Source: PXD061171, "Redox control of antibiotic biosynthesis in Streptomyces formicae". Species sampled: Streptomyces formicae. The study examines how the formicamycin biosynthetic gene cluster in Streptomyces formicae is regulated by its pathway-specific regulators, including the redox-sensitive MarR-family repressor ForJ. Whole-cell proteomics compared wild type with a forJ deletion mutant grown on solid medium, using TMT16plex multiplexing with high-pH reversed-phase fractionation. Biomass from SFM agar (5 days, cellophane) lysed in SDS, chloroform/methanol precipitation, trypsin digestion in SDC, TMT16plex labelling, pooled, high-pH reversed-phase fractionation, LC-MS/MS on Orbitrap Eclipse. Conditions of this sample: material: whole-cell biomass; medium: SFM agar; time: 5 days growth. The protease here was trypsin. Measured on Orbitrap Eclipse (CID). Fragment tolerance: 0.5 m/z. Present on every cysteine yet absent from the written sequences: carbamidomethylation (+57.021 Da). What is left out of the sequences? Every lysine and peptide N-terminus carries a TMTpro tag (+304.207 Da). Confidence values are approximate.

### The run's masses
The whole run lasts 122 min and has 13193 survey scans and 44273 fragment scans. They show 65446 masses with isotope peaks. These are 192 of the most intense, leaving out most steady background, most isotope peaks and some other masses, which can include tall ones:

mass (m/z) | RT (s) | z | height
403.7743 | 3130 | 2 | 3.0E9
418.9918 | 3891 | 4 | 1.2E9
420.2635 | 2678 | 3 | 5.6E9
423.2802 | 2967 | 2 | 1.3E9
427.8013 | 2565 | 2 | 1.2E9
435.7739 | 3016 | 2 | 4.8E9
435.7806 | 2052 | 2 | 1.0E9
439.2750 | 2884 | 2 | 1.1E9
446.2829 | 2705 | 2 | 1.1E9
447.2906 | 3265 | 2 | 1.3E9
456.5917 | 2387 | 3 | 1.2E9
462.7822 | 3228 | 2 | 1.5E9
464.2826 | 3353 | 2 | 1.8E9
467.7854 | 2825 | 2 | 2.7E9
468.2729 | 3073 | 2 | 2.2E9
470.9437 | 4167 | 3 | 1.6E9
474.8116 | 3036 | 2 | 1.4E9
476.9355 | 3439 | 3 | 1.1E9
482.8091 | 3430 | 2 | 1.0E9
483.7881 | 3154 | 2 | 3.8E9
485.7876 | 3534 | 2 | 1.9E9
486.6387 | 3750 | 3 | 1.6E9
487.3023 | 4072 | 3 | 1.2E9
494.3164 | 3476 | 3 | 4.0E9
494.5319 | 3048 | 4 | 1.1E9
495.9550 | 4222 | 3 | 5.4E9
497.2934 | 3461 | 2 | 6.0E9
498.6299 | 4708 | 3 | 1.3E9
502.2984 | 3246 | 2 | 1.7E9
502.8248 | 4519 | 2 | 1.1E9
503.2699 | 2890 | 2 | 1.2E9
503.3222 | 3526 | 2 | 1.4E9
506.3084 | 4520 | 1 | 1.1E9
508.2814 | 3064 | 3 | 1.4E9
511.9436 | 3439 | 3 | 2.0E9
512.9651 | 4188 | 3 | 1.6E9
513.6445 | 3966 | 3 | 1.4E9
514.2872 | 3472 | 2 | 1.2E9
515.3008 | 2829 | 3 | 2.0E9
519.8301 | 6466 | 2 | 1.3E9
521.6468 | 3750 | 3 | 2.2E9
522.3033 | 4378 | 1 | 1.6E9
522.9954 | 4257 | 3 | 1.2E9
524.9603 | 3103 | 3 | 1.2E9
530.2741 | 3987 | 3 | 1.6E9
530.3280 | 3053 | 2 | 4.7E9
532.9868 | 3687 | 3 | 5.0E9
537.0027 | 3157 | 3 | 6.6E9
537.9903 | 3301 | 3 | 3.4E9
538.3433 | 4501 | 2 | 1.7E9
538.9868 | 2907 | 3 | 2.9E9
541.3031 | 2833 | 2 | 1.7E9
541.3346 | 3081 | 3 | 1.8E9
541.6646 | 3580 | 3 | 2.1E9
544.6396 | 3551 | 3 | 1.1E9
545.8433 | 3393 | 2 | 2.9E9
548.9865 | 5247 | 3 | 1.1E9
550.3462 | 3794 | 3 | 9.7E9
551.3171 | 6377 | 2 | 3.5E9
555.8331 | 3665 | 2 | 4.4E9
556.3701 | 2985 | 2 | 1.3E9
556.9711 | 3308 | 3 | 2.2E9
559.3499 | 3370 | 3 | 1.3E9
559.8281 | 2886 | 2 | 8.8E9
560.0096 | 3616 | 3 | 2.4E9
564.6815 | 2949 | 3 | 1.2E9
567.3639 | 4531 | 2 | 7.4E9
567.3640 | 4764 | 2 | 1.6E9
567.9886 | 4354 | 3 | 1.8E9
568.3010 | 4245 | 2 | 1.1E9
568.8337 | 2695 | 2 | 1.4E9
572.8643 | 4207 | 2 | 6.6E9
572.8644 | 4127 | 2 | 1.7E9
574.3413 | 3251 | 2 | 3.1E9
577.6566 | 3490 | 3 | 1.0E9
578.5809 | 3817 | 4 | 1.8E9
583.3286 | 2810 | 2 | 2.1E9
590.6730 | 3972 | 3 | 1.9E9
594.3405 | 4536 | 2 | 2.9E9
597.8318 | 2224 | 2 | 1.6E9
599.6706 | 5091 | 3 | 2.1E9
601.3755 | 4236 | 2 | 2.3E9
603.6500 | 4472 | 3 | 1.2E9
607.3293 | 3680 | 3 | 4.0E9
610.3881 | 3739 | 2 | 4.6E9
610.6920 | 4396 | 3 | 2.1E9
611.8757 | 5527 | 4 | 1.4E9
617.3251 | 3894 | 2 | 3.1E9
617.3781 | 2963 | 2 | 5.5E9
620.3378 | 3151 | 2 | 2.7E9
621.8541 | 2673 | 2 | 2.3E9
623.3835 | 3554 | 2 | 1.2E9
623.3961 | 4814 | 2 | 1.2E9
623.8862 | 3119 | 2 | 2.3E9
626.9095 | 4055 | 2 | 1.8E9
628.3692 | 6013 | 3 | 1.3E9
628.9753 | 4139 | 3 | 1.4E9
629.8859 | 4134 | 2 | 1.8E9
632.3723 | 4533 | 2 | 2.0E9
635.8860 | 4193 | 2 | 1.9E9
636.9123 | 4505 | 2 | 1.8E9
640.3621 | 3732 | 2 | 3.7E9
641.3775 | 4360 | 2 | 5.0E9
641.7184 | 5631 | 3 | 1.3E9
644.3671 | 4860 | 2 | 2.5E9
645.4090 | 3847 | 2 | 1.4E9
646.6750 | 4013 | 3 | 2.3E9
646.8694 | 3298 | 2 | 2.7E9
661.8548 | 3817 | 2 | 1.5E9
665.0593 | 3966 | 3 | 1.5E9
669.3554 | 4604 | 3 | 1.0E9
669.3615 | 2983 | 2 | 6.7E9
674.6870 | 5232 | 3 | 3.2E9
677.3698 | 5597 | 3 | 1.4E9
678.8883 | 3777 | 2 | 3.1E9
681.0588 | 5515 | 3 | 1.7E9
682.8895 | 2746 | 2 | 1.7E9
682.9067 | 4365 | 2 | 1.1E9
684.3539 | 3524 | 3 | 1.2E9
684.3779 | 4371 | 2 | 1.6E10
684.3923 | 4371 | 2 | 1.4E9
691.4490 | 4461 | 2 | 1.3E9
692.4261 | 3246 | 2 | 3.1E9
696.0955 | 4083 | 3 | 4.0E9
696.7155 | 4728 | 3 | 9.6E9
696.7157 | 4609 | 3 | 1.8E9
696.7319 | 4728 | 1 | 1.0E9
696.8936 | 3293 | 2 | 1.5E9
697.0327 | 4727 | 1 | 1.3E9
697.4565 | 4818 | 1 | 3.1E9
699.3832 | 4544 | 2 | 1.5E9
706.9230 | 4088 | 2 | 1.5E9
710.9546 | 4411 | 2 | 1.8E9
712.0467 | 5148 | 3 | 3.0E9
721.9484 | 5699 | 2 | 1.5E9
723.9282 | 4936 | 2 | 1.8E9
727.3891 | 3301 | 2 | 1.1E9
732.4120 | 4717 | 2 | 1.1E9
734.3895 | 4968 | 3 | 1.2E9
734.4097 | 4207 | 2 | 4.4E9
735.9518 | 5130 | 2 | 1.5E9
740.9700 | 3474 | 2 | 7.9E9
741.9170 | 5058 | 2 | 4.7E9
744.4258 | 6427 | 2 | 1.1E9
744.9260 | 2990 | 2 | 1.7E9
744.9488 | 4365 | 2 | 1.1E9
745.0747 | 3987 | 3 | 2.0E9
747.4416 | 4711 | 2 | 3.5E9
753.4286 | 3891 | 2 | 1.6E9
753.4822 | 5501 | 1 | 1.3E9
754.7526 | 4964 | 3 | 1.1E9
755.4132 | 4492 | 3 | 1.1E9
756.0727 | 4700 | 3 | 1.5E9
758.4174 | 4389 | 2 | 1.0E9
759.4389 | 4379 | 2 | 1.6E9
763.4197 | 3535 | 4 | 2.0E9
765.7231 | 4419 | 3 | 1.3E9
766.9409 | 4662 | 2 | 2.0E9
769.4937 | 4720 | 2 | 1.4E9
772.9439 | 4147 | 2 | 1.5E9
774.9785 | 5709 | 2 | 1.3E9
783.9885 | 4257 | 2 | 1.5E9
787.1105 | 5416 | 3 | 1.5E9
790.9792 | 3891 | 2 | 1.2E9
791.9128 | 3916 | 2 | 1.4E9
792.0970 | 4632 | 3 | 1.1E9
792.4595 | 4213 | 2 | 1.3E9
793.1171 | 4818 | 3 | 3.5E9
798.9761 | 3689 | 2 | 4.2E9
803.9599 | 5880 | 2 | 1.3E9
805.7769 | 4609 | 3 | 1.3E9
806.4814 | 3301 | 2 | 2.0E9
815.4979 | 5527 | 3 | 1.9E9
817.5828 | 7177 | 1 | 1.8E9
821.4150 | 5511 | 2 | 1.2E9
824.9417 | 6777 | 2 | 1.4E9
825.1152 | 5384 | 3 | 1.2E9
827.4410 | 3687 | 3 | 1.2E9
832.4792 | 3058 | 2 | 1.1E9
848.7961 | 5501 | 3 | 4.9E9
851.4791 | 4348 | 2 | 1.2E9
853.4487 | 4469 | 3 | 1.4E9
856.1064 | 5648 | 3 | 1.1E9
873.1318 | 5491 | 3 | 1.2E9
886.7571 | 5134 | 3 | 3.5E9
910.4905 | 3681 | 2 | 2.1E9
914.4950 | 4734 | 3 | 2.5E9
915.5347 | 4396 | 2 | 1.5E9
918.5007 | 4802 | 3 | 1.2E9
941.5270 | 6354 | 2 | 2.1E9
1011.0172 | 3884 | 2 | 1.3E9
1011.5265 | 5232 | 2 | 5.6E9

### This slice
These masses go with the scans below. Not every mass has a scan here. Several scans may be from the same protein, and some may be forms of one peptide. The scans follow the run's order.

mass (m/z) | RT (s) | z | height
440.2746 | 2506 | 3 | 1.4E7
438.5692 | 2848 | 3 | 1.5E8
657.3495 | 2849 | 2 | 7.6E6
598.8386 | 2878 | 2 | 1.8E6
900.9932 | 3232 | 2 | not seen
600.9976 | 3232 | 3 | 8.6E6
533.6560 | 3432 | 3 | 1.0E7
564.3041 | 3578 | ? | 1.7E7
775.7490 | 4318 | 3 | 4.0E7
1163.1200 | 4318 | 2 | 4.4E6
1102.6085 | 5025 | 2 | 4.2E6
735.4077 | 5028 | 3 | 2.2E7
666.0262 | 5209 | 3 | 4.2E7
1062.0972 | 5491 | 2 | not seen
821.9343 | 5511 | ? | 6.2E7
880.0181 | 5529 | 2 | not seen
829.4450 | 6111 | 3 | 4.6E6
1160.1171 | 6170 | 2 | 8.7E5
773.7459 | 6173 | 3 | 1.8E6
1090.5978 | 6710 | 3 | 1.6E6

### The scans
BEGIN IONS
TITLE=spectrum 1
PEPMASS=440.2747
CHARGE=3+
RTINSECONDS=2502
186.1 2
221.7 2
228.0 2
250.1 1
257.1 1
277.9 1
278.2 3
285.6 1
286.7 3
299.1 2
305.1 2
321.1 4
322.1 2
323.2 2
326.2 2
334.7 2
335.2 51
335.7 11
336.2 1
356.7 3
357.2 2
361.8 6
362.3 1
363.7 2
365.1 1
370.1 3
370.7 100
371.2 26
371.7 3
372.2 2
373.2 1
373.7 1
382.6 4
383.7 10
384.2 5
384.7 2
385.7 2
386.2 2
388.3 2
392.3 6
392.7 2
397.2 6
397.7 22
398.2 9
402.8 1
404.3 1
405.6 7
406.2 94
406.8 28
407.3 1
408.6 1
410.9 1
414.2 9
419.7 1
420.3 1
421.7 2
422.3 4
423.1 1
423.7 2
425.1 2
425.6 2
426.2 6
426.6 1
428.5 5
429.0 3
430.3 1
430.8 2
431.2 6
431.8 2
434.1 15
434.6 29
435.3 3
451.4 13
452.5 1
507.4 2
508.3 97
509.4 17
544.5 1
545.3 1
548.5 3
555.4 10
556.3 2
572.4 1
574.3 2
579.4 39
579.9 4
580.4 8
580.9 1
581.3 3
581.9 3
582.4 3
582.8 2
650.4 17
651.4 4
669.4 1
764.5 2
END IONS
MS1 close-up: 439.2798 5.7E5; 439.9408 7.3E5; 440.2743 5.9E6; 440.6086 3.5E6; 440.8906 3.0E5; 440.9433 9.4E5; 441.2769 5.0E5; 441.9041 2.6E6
Best match: HLNAAGK
Conf.: high
Source protein: 4-carboxymuconolactone decarboxylase domain/alkylhydroperoxidase AhpD family core domain protein (KY5_3316c, A0A291QA64)
Fragment ions: 451.4 (y1) | 508.3 (y2) | 579.4 (y3) | 650.4 (y4) | 221.7 (b1++) | 555.4 (b2) | 335.2 (b3++) | 370.7 (b4++) | 406.2 (b5++) | 414.2 (a1) | 397.7 (b5-NH3++ or b5-H2O++) | 452.5 (y1 isotope) | 509.4 (y2 isotope) | 556.3 (b2 isotope)

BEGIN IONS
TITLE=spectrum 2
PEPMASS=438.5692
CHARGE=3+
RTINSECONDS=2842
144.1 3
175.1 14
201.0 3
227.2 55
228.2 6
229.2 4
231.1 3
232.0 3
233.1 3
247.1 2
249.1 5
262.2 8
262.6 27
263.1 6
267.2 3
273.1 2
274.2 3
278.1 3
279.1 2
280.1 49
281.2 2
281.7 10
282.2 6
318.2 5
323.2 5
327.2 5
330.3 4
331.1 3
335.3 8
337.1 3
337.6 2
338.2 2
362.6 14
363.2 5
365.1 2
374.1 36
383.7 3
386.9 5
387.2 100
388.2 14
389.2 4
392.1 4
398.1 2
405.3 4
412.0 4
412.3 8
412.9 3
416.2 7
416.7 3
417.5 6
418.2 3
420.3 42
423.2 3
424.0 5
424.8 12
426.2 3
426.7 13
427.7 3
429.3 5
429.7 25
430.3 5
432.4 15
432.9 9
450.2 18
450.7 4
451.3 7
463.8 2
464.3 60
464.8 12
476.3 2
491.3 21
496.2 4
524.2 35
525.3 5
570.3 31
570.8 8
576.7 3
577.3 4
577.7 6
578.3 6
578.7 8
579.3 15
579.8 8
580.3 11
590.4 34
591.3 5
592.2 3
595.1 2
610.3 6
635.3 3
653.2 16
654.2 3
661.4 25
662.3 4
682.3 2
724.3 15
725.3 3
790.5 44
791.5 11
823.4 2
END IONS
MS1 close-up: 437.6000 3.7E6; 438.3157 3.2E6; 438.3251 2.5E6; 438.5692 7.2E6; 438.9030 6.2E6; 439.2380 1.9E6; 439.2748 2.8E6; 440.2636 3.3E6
Best match: WVAEHPDR
Conf.: high
Source protein: Uncharacterized protein (KY5_5325c, A0A291QFW0)
Fragment ions: 175.1 (y1) | 387.2 (y3) | 524.2 (y4) | 262.6 (y4++) | 653.2 (y5) | 724.3 (y6) | 362.6 (y6++) | 823.4 (y7) | 491.3 (b1) | 590.4 (b2) | 661.4 (b3) | 790.5 (b4) | 464.3 (b5++) | 570.3 (b7++) | 432.9 (prec-H2O+++) | 388.2 (y3 isotope) | 525.3 (y4 isotope) | 591.3 (b2 isotope) | 654.2 (y5 isotope) | 662.3 (b3 isotope) | 725.3 (y6 isotope) | 791.5 (b4 isotope)

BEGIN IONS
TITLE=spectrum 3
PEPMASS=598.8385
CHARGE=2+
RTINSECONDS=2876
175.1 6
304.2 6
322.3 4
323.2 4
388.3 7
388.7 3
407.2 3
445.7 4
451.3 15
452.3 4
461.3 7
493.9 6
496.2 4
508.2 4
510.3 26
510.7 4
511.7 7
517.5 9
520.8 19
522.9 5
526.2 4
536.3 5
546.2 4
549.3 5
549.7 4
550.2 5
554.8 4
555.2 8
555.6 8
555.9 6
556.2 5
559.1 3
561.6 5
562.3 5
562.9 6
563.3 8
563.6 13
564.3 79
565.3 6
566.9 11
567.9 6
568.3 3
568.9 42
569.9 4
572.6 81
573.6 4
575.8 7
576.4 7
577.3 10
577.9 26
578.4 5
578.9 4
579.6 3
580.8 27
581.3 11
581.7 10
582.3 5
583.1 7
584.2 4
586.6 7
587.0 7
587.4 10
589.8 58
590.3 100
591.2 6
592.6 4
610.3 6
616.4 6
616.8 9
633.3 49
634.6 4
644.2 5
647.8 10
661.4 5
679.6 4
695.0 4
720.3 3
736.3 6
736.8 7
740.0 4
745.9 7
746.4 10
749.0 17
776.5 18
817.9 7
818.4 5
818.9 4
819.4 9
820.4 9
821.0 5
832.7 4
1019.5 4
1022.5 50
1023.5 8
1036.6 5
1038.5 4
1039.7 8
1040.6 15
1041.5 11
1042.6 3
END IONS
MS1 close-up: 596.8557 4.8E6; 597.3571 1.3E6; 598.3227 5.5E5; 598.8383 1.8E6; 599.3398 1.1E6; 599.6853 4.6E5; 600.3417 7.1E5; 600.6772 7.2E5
Best match: RGDIFER
Conf.: fairly high
Source protein: Precorrin-6A synthase (KY5_7945, A0A291QNA1)
Fragment ions: 175.1 (y1) | 304.2 (y2) | 451.3 (y3) | 564.3 (y4) | 736.3 (y6) | 461.3 (b1) | 633.3 (b3) | 746.4 (b4) | 1022.5 (b6) | 661.4 (y5-H2O) | 616.4 (b3-NH3) | 589.8 (prec-H2O++) | 452.3 (y3 isotope) | 565.3 (y4 isotope) | 1023.5 (b6 isotope)

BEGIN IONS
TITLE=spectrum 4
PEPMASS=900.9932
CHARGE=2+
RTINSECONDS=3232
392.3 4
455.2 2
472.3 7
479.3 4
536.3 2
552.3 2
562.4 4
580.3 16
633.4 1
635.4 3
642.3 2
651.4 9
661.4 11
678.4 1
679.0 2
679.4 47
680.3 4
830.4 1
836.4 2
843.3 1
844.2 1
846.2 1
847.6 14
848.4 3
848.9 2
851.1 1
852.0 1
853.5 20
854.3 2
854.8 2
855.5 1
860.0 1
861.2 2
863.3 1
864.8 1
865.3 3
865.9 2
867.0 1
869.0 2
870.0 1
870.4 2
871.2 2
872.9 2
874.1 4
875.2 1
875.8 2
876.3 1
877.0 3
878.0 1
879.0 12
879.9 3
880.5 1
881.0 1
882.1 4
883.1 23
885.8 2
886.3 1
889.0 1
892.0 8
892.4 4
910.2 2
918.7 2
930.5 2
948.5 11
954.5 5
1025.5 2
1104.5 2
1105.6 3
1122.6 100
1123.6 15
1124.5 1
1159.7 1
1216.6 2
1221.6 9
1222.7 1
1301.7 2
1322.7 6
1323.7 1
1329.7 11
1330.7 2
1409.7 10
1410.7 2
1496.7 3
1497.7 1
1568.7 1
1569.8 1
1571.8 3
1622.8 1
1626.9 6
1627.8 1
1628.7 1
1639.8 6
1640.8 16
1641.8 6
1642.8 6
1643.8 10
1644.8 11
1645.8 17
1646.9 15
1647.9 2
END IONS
Best match: SSTVPATPNGLPAER
Conf.: high
Source protein: Putative cytochrome P450 hydroxylase (KY5_3091c, A0A291Q8T4)
Fragment ions: 472.3 (y4) | 853.5 (y8) | 954.5 (y9) | 1122.6 (y11) | 1221.6 (y12) | 1322.7 (y13) | 1409.7 (y14) | 392.3 (b1) | 479.3 (b2) | 580.3 (b3) | 679.4 (b4) | 847.6 (b6) | 948.5 (b7) | 1329.7 (b11) | 1626.9 (b14) | 455.2 (y4-NH3) | 1105.6 (y11-NH3) | 562.4 (b3-H2O) | 661.4 (b4-H2O) | 651.4 (a4) | 892.0 (prec-H2O++) | 680.3 (b4 isotope) | 854.3 (y8 isotope) | 1123.6 (y11 isotope) | 1222.7 (y12 isotope) | 1323.7 (y13 isotope) | 1330.7 (b11 isotope) | 1410.7 (y14 isotope) | 1627.8 (b14 isotope)

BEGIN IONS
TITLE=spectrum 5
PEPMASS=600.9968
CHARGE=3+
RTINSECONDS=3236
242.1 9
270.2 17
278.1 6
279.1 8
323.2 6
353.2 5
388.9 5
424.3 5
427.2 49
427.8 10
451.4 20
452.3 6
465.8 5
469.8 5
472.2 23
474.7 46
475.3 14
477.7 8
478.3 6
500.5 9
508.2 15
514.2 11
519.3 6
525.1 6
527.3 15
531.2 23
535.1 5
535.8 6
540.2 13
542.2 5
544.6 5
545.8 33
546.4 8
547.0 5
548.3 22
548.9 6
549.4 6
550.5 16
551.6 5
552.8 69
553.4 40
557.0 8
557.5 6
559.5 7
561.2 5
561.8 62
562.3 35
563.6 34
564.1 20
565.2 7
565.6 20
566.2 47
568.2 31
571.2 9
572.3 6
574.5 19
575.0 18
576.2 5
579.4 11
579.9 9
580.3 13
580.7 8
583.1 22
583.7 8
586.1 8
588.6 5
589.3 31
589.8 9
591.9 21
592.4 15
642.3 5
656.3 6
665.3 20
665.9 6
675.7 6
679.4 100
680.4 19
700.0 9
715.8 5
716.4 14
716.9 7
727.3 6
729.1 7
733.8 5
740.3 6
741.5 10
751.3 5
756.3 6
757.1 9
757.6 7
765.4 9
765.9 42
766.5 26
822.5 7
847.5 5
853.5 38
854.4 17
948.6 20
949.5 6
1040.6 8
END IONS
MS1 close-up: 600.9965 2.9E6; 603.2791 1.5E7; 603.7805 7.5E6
The same neutral mass as scan 4, at another charge and at about the same time. Recurring here: scan 4's b4, b6, b7, y4 and y8.
Best match: SSTVPATPNGLPAER
Conf.: high
Source protein: Putative cytochrome P450 hydroxylase (KY5_3091c, A0A291Q8T4)
Fragment ions: 472.2 (y4) | 642.3 (y6) | 756.3 (y7) | 853.5 (y8) | 427.2 (y8++) | 477.7 (y9++) | 561.8 (y11++) | 679.4 (b4) | 847.5 (b6) | 948.6 (b7) | 474.7 (b7++) | 665.3 (b11++) | 451.4 (a2) | 580.3 (b3 or b9++) | 680.4 (b4 isotope) | 854.4 (y8 isotope) | 949.5 (b7 isotope)

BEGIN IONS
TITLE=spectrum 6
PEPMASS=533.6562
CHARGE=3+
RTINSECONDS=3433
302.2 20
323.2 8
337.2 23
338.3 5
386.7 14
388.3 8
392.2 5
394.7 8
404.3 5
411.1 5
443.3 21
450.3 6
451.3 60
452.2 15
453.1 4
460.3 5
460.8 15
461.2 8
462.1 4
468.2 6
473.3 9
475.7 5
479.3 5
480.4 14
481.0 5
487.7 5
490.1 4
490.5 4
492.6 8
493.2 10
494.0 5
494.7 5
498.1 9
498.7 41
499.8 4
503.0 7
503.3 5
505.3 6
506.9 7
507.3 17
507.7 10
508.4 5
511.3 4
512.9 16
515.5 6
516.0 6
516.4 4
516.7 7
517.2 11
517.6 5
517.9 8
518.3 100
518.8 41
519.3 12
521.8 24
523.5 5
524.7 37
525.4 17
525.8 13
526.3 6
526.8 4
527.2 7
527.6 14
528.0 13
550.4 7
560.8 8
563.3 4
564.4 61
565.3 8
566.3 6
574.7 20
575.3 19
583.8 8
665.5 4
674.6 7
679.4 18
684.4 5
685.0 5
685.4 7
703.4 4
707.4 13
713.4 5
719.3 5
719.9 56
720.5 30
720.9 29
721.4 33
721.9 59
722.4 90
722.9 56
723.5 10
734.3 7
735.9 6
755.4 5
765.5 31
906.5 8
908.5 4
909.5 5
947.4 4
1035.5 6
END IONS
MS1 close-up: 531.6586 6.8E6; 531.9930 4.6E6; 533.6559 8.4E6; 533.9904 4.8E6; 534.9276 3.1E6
Best match: RCVTVDLK
Conf.: high
Source protein: MoxR-like ATPase (KY5_6891, A0A291QJK7)
Fragment ions: 451.3 (y1) | 564.4 (y2) | 679.4 (y3) | 720.5 (b3) | 460.8 (b5++) | 1035.5 (b6) | 518.3 (b6++) | 574.7 (b7++) | 703.4 (b3-NH3) | 527.6 (prec-H2O+++) | 452.2 (y1 isotope) | 565.3 (y2 isotope)

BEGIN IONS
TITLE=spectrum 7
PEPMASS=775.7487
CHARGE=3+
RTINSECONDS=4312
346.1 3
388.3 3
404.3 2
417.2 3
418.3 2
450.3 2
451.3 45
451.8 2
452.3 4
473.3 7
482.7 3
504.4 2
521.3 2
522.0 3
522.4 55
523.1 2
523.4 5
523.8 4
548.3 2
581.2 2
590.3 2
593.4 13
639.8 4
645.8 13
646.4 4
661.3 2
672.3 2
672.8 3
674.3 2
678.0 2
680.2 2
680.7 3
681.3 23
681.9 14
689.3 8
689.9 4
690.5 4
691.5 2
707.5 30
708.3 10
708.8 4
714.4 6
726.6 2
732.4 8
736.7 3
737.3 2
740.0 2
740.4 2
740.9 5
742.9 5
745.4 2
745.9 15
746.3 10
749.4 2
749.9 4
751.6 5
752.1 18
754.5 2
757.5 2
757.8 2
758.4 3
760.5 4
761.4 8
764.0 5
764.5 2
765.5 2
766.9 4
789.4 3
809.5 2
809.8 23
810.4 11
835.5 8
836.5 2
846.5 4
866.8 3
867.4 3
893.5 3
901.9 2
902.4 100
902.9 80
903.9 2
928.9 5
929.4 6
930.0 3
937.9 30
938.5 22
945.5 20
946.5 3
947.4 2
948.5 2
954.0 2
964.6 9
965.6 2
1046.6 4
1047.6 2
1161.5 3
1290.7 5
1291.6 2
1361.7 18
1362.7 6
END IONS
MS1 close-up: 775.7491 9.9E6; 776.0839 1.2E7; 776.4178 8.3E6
Best match: VADAAGGVTDEAWANAAK
Conf.: high
Source protein: 4-carboxymuconolactone decarboxylase domain/alkylhydroperoxidase AhpD family core domain protein (KY5_3316c, A0A291QA64)
Fragment ions: 451.3 (y1) | 522.4 (y2) | 593.4 (y3) | 707.5 (y4) | 964.6 (y6) | 404.3 (b1) | 661.3 (b4) | 732.4 (b5) | 789.4 (b6) | 846.5 (b7) | 945.5 (b8) | 1046.6 (b9) | 523.8 (b9++) | 1161.5 (b10) | 1290.7 (b11) | 645.8 (b11++) | 1361.7 (b12) | 681.3 (b12++) | 809.8 (b14++) | 902.4 (b16++) | 937.9 (b17++) | 708.3 (y4 isotope) | 946.5 (b8 isotope) | 965.6 (y6 isotope) | 1047.6 (b9 isotope) | 1291.6 (b11 isotope)

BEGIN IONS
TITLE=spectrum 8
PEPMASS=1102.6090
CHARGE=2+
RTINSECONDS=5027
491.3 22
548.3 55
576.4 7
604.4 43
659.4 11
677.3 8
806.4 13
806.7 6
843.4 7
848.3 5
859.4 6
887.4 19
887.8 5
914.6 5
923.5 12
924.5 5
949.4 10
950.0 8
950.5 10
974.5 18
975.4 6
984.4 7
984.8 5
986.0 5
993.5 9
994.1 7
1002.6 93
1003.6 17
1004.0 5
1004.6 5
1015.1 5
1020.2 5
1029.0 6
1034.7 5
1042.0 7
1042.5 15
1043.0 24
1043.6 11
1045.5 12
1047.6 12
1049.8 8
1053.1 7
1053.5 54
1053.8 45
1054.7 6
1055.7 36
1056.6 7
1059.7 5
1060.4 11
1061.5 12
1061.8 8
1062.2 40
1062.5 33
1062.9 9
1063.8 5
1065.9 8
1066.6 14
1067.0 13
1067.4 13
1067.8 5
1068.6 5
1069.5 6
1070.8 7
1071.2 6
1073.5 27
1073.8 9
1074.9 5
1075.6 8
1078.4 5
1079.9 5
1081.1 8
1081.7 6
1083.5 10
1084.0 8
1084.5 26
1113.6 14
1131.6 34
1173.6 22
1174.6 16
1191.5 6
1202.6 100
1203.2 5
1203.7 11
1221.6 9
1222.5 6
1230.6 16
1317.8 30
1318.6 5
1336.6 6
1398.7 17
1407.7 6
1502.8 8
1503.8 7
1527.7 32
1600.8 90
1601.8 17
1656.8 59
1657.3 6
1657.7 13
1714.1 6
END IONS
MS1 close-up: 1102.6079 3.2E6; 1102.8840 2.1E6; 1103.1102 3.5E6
Best match: GELPWSVEPVEEPK
Conf.: high
Source protein: Methylcrotonyl-CoA carboxylase carboxyl transferase subunit (KY5_2916, A0A291Q923)
Fragment ions: 548.3 (y2) | 677.3 (y3) | 806.4 (y4) | 1002.6 (y6) | 1131.6 (y7) | 1230.6 (y8) | 1317.8 (y9) | 1600.8 (y11) | 491.3 (b2) | 604.4 (b3) | 887.4 (b5) | 974.5 (b6) | 1073.5 (b7) | 1202.6 (b8) | 1398.7 (b10) | 1527.7 (b11) | 1656.8 (b12) | 1113.6 (y7-H2O) | 576.4 (a3) | 859.4 (a5) | 659.4 (y3-H2O or y9++) | 975.4 (b6 isotope) | 1003.6 (y6 isotope) | 1318.6 (y9 isotope) | 1601.8 (y11 isotope)

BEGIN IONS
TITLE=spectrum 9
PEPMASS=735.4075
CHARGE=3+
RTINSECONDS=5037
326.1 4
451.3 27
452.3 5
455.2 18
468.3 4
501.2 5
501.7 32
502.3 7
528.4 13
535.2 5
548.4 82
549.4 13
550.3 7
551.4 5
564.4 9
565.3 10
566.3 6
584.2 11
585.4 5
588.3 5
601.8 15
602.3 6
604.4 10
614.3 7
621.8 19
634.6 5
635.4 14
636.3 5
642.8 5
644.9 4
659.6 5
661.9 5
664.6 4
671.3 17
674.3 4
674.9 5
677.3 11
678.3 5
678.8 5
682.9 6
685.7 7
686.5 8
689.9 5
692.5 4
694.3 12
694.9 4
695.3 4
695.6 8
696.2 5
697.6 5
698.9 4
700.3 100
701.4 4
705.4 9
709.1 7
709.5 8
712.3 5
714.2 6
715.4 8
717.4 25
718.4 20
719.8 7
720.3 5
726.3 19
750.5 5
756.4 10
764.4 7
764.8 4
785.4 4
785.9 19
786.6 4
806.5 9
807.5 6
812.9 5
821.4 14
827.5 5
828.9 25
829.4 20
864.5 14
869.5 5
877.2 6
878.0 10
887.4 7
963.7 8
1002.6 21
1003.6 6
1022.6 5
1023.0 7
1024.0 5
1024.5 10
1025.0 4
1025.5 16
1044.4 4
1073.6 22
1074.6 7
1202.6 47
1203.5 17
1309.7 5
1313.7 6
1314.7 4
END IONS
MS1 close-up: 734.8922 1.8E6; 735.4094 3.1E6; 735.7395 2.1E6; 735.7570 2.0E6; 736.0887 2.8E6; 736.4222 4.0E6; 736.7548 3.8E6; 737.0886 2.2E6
The same neutral mass as scan 8, at another charge and at about the same time. The peaks in common include scan 8's b3, b7, b8, y2, y3, y4 and y6.
Best match: GELPWSVEPVEEPK
Conf.: high
Source protein: Methylcrotonyl-CoA carboxylase carboxyl transferase subunit (KY5_2916, A0A291Q923)
Fragment ions: 451.3 (y1) | 548.4 (y2) | 677.3 (y3) | 806.5 (y4) | 1002.6 (y6) | 501.7 (y6++) | 604.4 (b3) | 1073.6 (b7) | 1202.6 (b8) | 601.8 (b8++) | 700.3 (b10++) | 764.4 (b11++) | 828.9 (b12++) | 869.5 (b5-H2O) | 528.4 (b7-H2O++) | 452.3 (y1 isotope) | 549.4 (y2 isotope) | 678.3 (y3 isotope) | 807.5 (y4 isotope) | 1003.6 (y6 isotope) | 1074.6 (b7 isotope) | 1203.5 (b8 isotope)

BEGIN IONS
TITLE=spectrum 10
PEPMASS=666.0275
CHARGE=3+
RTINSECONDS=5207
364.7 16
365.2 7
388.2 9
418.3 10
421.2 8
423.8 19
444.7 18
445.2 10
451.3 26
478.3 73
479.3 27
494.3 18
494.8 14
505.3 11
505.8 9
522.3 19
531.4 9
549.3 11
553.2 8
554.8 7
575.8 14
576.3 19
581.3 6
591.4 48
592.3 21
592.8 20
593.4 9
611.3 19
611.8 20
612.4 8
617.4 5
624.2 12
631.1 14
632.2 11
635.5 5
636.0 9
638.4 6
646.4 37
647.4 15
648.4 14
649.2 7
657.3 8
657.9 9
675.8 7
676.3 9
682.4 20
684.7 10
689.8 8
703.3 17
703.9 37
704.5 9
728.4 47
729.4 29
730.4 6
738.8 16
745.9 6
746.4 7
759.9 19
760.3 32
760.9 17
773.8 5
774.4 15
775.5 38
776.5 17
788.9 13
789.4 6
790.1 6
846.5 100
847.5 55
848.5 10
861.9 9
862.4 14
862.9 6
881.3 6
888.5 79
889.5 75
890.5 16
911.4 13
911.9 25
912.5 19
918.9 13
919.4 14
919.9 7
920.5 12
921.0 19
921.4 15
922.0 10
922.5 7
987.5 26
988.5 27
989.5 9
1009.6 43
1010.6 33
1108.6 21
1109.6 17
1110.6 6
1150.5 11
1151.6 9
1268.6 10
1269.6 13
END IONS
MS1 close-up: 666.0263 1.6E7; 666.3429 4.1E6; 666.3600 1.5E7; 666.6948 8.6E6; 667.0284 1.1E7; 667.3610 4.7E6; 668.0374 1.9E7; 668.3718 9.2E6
Best match: ILDEAYVCHLGFVR
Conf.: high
Source protein: Pyridoxamine 5'-phosphate oxidase (KY5_1090, A0A291Q3L3)
Fragment ions: 421.2 (y3) | 478.3 (y4) | 591.4 (y5) | 728.4 (y6) | 888.5 (y7) | 444.7 (y7++) | 987.5 (y8) | 494.3 (y8++) | 1150.5 (y9) | 575.8 (y9++) | 611.8 (y10++) | 675.8 (y11++) | 418.3 (b1) | 531.4 (b2) | 646.4 (b3) | 775.5 (b4) | 846.5 (b5) | 1009.6 (b6) | 1108.6 (b7) | 554.8 (b7++) | 1268.6 (b8) | 703.3 (b9++) | 760.3 (b10++) | 861.9 (b12++) | 911.4 (b13++) | 479.3 (y4 isotope) | 592.3 (y5 isotope) | 647.4 (b3 isotope) | 729.4 (y6 isotope) | 776.5 (b4 isotope) | 847.5 (b5 isotope) | 1010.6 (b6 isotope) | 1109.6 (b7 isotope) | 1151.6 (y9 isotope)

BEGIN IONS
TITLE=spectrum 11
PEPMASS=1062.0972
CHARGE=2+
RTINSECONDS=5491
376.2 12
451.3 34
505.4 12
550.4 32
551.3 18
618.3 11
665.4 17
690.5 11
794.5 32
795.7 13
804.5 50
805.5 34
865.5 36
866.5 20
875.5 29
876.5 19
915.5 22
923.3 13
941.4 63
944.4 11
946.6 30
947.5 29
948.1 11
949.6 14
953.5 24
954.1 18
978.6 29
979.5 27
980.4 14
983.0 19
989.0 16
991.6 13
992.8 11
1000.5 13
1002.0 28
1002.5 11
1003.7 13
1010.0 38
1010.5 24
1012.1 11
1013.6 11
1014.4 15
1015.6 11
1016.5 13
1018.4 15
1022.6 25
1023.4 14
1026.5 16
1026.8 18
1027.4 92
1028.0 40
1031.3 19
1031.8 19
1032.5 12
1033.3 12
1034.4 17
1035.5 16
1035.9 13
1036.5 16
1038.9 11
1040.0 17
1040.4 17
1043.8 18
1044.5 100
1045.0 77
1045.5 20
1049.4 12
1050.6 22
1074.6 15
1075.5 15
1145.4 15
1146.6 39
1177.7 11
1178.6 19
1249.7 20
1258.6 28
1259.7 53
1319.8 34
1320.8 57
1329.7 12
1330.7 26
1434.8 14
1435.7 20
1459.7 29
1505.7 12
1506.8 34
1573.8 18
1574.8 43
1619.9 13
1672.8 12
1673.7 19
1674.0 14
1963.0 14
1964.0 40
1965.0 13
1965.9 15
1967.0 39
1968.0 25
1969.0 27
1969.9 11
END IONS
Best match: AEIADAAQALAEDVK
Conf.: high
Source protein: Isoprenyl transferase (J4032_29595, A0ABY3WWY3)
Fragment ions: 451.3 (y1) | 550.4 (y2) | 665.4 (y3) | 794.5 (y4) | 865.5 (y5) | 978.6 (y6) | 1177.7 (y8) | 1319.8 (y10) | 1434.8 (y11) | 1505.7 (y12) | 376.2 (b1) | 505.4 (b2) | 618.3 (b3) | 804.5 (b5) | 875.5 (b6) | 946.6 (b7) | 1074.6 (b8) | 1258.6 (b10) | 1329.7 (b11) | 1573.8 (b13) | 1672.8 (b14) | 866.5 (y5 isotope) | 876.5 (b6 isotope)

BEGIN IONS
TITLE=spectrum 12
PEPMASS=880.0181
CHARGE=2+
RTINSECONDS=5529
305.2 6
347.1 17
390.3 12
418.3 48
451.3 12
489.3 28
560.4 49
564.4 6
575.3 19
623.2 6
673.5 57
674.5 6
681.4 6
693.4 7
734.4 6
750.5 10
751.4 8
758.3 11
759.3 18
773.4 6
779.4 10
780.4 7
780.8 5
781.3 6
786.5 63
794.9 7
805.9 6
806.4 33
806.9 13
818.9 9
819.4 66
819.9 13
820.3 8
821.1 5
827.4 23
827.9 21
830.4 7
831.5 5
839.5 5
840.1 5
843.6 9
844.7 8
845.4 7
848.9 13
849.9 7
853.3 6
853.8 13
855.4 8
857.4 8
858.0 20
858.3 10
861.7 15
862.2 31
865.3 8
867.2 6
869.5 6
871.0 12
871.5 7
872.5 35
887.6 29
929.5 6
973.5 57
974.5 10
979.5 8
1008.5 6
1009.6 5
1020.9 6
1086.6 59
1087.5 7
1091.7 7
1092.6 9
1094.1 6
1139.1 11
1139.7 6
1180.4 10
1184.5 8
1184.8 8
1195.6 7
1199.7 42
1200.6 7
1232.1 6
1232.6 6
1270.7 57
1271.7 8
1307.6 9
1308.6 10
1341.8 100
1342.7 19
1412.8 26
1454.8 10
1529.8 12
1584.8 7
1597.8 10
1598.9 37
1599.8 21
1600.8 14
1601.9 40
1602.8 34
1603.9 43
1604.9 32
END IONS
Best match: LAALITPAELDATR
Conf.: high
Source protein: Phosphatidylinositol 3-and 4-kinase (KY5_1497c, A0A291Q4U3)
Fragment ions: 347.1 (y3) | 575.3 (y5) | 872.5 (y8) | 973.5 (y9) | 1086.6 (y10) | 1199.7 (y11) | 1270.7 (y12) | 1341.8 (y13) | 418.3 (b1) | 489.3 (b2) | 560.4 (b3) | 673.5 (b4) | 786.5 (b5) | 887.6 (b6) | 1184.8 (b9) | 1412.8 (b11) | 1584.8 (b13) | 758.3 (y7-NH3) | 855.4 (y8-NH3) | 869.5 (b6-H2O) | 390.3 (a1) | 871.0 (prec-H2O++) | 674.5 (b4 isotope) | 974.5 (y9 isotope) | 1087.5 (y10 isotope) | 1200.6 (y11 isotope) | 1271.7 (y12 isotope) | 1342.7 (y13 isotope)

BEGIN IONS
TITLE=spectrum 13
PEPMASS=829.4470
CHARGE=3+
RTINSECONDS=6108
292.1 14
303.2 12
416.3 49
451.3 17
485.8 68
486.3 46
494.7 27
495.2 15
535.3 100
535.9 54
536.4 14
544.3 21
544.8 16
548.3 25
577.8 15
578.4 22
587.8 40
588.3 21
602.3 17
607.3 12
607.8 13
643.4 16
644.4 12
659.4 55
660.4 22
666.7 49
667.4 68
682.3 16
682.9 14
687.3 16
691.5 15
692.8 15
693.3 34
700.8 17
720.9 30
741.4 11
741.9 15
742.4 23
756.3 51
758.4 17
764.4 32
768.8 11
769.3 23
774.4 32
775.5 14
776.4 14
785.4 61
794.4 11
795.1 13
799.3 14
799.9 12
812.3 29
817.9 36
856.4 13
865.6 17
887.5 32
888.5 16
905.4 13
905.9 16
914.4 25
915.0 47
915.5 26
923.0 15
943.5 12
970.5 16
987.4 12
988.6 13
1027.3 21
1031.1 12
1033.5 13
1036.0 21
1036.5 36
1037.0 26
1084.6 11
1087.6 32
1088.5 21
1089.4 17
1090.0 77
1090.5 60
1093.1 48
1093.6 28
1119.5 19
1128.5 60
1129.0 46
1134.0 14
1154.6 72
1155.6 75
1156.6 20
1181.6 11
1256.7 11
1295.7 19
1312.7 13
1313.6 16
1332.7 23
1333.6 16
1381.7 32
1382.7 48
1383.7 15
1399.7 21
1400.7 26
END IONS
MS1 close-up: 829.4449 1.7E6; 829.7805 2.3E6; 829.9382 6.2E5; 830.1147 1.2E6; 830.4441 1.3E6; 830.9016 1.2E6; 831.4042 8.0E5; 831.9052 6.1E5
Best match: AGDPEITVSGTPADLVGWLAGR
Conf.: high
Source protein: Maleylpyruvate isomerase, mycothiol-dependent (KY5_1889, A0A291Q5Z9)
Fragment ions: 303.2 (y3) | 416.3 (y4) | 602.3 (y5) | 659.4 (y6) | 758.4 (y7) | 1154.6 (y11) | 577.8 (y11++) | 1312.7 (y13) | 1399.7 (y14) | 548.3 (b3) | 774.4 (b5) | 887.5 (b6) | 988.6 (b7) | 1087.6 (b8) | 1332.7 (b11) | 666.7 (b11++) | 915.0 (b16++) | 1036.5 (b18++) | 1093.1 (b19++) | 1128.5 (b20++) | 970.5 (b7-H2O or y19++) | 660.4 (y6 isotope) | 775.5 (b5 isotope) | 888.5 (b6 isotope) | 1088.5 (b8 isotope) | 1333.6 (b11 isotope)

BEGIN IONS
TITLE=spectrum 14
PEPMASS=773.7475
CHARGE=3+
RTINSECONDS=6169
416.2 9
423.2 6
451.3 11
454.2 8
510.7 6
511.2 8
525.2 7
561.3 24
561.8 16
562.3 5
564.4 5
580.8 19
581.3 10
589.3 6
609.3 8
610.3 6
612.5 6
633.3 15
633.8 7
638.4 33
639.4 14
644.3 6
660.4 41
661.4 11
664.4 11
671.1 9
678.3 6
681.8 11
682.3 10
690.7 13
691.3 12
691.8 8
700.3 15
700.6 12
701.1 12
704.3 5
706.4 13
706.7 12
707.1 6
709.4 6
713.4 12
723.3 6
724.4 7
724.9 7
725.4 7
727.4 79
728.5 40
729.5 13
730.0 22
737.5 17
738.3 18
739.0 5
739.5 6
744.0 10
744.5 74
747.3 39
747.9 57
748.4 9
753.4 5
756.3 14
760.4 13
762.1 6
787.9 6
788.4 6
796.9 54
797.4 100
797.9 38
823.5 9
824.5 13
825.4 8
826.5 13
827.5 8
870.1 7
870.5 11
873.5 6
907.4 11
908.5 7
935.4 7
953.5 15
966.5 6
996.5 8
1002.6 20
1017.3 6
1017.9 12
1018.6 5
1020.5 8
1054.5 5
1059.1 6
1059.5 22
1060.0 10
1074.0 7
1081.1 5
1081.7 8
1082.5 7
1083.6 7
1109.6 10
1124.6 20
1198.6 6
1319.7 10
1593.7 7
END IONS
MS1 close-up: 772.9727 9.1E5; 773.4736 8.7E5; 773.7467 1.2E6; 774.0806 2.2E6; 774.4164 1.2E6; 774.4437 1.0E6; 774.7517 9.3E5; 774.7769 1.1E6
Best match: DSATEVLTGSDLVPGLADALA
Conf.: fairly high
Source protein: Uncharacterized protein (KY5_5325c, A0A291QFW0)
Fragment ions: 727.4 (y8) | 826.5 (y9) | 1054.5 (y11) | 1198.6 (y13) | 907.4 (b6) | 1020.5 (b7) | 633.3 (b10++) | 690.7 (b11++) | 747.3 (b12++) | 797.4 (b13++) | 1059.5 (b19++) | 709.4 (y8-H2O) | 1002.6 (b7-H2O) | 787.9 (b13-H2O++) | 728.5 (y8 isotope) | 827.5 (y9 isotope) | 908.5 (b6 isotope)

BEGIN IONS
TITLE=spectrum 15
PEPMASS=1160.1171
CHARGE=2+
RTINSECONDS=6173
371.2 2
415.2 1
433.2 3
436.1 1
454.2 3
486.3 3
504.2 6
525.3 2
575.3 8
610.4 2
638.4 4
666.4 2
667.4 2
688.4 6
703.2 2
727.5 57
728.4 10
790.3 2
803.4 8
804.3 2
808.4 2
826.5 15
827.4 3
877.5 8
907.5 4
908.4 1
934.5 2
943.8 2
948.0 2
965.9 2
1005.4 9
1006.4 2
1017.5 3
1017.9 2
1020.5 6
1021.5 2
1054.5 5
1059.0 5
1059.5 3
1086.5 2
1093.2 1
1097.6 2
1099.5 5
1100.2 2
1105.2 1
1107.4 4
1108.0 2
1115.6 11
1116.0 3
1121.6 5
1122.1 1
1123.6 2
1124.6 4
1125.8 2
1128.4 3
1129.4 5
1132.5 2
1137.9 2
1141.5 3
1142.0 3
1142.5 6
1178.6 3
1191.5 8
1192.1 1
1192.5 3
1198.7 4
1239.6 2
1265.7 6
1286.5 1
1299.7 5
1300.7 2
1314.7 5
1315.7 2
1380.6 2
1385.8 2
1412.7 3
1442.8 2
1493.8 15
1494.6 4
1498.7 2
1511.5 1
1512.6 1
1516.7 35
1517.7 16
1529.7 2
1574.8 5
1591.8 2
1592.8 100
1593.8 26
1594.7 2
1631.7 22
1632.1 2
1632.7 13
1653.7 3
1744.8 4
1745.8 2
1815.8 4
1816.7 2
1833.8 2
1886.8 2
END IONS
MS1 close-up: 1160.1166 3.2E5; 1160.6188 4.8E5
The same neutral mass as scan 14, at another charge and at about the same time. Shared peaks include scan 14's b6, b7, y8, y9, y11 and y13.
Best match: DSATEVLTGSDLVPGLADALA
Conf.: fairly high
Source protein: Uncharacterized protein (KY5_5325c, A0A291QFW0)
Fragment ions: 727.5 (y8) | 826.5 (y9) | 1054.5 (y11) | 1141.5 (y12) | 1198.7 (y13) | 1299.7 (y14) | 1412.7 (y15) | 907.5 (b6) | 1020.5 (b7) | 1121.6 (b8) | 1178.6 (b9) | 1265.7 (b10) | 1493.8 (b12) | 1592.8 (b13) | 1123.6 (y12-H2O) | 790.3 (b5-H2O) | 1574.8 (b13-H2O) | 728.4 (y8 isotope) | 827.4 (y9 isotope) | 908.4 (b6 isotope) | 1021.5 (b7 isotope) | 1300.7 (y14 isotope) | 1494.6 (b12 isotope) | 1593.8 (b13 isotope)

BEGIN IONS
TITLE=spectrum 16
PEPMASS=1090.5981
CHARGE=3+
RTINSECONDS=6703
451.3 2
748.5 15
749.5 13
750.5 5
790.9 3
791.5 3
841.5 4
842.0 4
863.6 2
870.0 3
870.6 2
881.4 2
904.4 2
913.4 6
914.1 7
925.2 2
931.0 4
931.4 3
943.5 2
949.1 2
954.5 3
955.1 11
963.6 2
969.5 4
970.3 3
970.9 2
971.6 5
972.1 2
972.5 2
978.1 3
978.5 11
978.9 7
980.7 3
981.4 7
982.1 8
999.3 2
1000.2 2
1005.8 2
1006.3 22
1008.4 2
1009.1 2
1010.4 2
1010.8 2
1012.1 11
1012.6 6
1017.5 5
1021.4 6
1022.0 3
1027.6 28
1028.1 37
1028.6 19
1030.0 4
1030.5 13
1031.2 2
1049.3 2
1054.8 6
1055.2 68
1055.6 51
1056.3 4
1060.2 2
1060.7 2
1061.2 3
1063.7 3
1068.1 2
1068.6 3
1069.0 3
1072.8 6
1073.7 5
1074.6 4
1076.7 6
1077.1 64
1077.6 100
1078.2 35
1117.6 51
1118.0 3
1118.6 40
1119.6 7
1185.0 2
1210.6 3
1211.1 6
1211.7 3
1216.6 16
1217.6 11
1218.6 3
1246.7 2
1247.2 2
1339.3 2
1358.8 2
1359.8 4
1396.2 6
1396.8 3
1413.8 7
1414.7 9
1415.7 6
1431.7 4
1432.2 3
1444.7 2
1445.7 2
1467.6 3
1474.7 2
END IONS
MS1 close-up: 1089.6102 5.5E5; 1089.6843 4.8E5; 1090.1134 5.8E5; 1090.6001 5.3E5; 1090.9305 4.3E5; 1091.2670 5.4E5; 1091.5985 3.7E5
Best match: QKDSATEVLTGSDLVPGLADALAATFA
Conf.: high
Source protein: Uncharacterized protein (KY5_5325c, A0A291QFW0)
Fragment ions: 1117.6 (y12) | 1216.6 (y13) | 1444.7 (y15) | 980.7 (b3) | 1028.1 (b14++) | 1077.6 (b15++) | 1339.3 (b21++) | 1217.6 (y13 isotope) | 1445.7 (y15 isotope)

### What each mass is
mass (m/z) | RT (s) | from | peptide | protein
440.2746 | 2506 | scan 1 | HLNAAGK | 4-carboxymuconolactone decarboxylase domain/alkylhydroperoxidase AhpD family core domain protein (A0A291QA64)
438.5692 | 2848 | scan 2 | WVAEHPDR | Uncharacterized protein (A0A291QFW0)
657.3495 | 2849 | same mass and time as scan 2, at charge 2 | WVAEHPDR | Uncharacterized protein (A0A291QFW0)
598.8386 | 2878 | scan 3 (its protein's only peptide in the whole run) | RGDIFER | Precorrin-6A synthase (A0A291QNA1) (rests on one peptide)
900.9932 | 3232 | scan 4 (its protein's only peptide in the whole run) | SSTVPATPNGLPAER | Putative cytochrome P450 hydroxylase (A0A291Q8T4) (rests on one peptide)
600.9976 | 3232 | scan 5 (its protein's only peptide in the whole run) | SSTVPATPNGLPAER | Putative cytochrome P450 hydroxylase (A0A291Q8T4) (rests on one peptide)
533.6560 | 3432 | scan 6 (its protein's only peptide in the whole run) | RCVTVDLK | MoxR-like ATPase (A0A291QJK7) (rests on one peptide)
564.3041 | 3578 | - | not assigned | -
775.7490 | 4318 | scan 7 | VADAAGGVTDEAWANAAK | 4-carboxymuconolactone decarboxylase domain/alkylhydroperoxidase AhpD family core domain protein (A0A291QA64)
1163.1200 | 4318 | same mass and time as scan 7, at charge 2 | VADAAGGVTDEAWANAAK | 4-carboxymuconolactone decarboxylase domain/alkylhydroperoxidase AhpD family core domain protein (A0A291QA64)
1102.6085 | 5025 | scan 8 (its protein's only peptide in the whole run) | GELPWSVEPVEEPK | Methylcrotonyl-CoA carboxylase carboxyl transferase subunit (A0A291Q923) (rests on one peptide)
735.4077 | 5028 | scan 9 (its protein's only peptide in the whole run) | GELPWSVEPVEEPK | Methylcrotonyl-CoA carboxylase carboxyl transferase subunit (A0A291Q923) (rests on one peptide)
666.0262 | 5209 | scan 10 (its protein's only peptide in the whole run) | ILDEAYVCHLGFVR | Pyridoxamine 5'-phosphate oxidase (A0A291Q3L3) (rests on one peptide)
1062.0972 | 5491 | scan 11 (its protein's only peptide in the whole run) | AEIADAAQALAEDVK | Isoprenyl transferase (A0ABY3WWY3) (rests on one peptide)
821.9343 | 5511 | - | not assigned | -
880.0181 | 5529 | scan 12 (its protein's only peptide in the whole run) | LAALITPAELDATR | Phosphatidylinositol 3-and 4-kinase (A0A291Q4U3) (rests on one peptide)
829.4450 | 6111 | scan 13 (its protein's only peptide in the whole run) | AGDPEITVSGTPADLVGWLAGR | Maleylpyruvate isomerase, mycothiol-dependent (A0A291Q5Z9) (rests on one peptide)
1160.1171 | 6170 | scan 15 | DSATEVLTGSDLVPGLADALA | Uncharacterized protein (A0A291QFW0)
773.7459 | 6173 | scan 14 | DSATEVLTGSDLVPGLADALA | Uncharacterized protein (A0A291QFW0)
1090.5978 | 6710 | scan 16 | QKDSATEVLTGSDLVPGLADALAATFA | Uncharacterized protein (A0A291QFW0)

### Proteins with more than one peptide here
- Scans 1 and 7: 2 peptides of 4-carboxymuconolactone decarboxylase domain/alkylhydroperoxidase AhpD family core domain protein (KY5_3316c, A0A291QA64). These scans cover residues 19-25 and 100-117 of its 157 residues.
- Scans 2, 14, 15 and 16: 3 peptides of Uncharacterized protein (KY5_5325c, A0A291QFW0). These scans cover residues 123-130 and 153-179 of its 179 residues.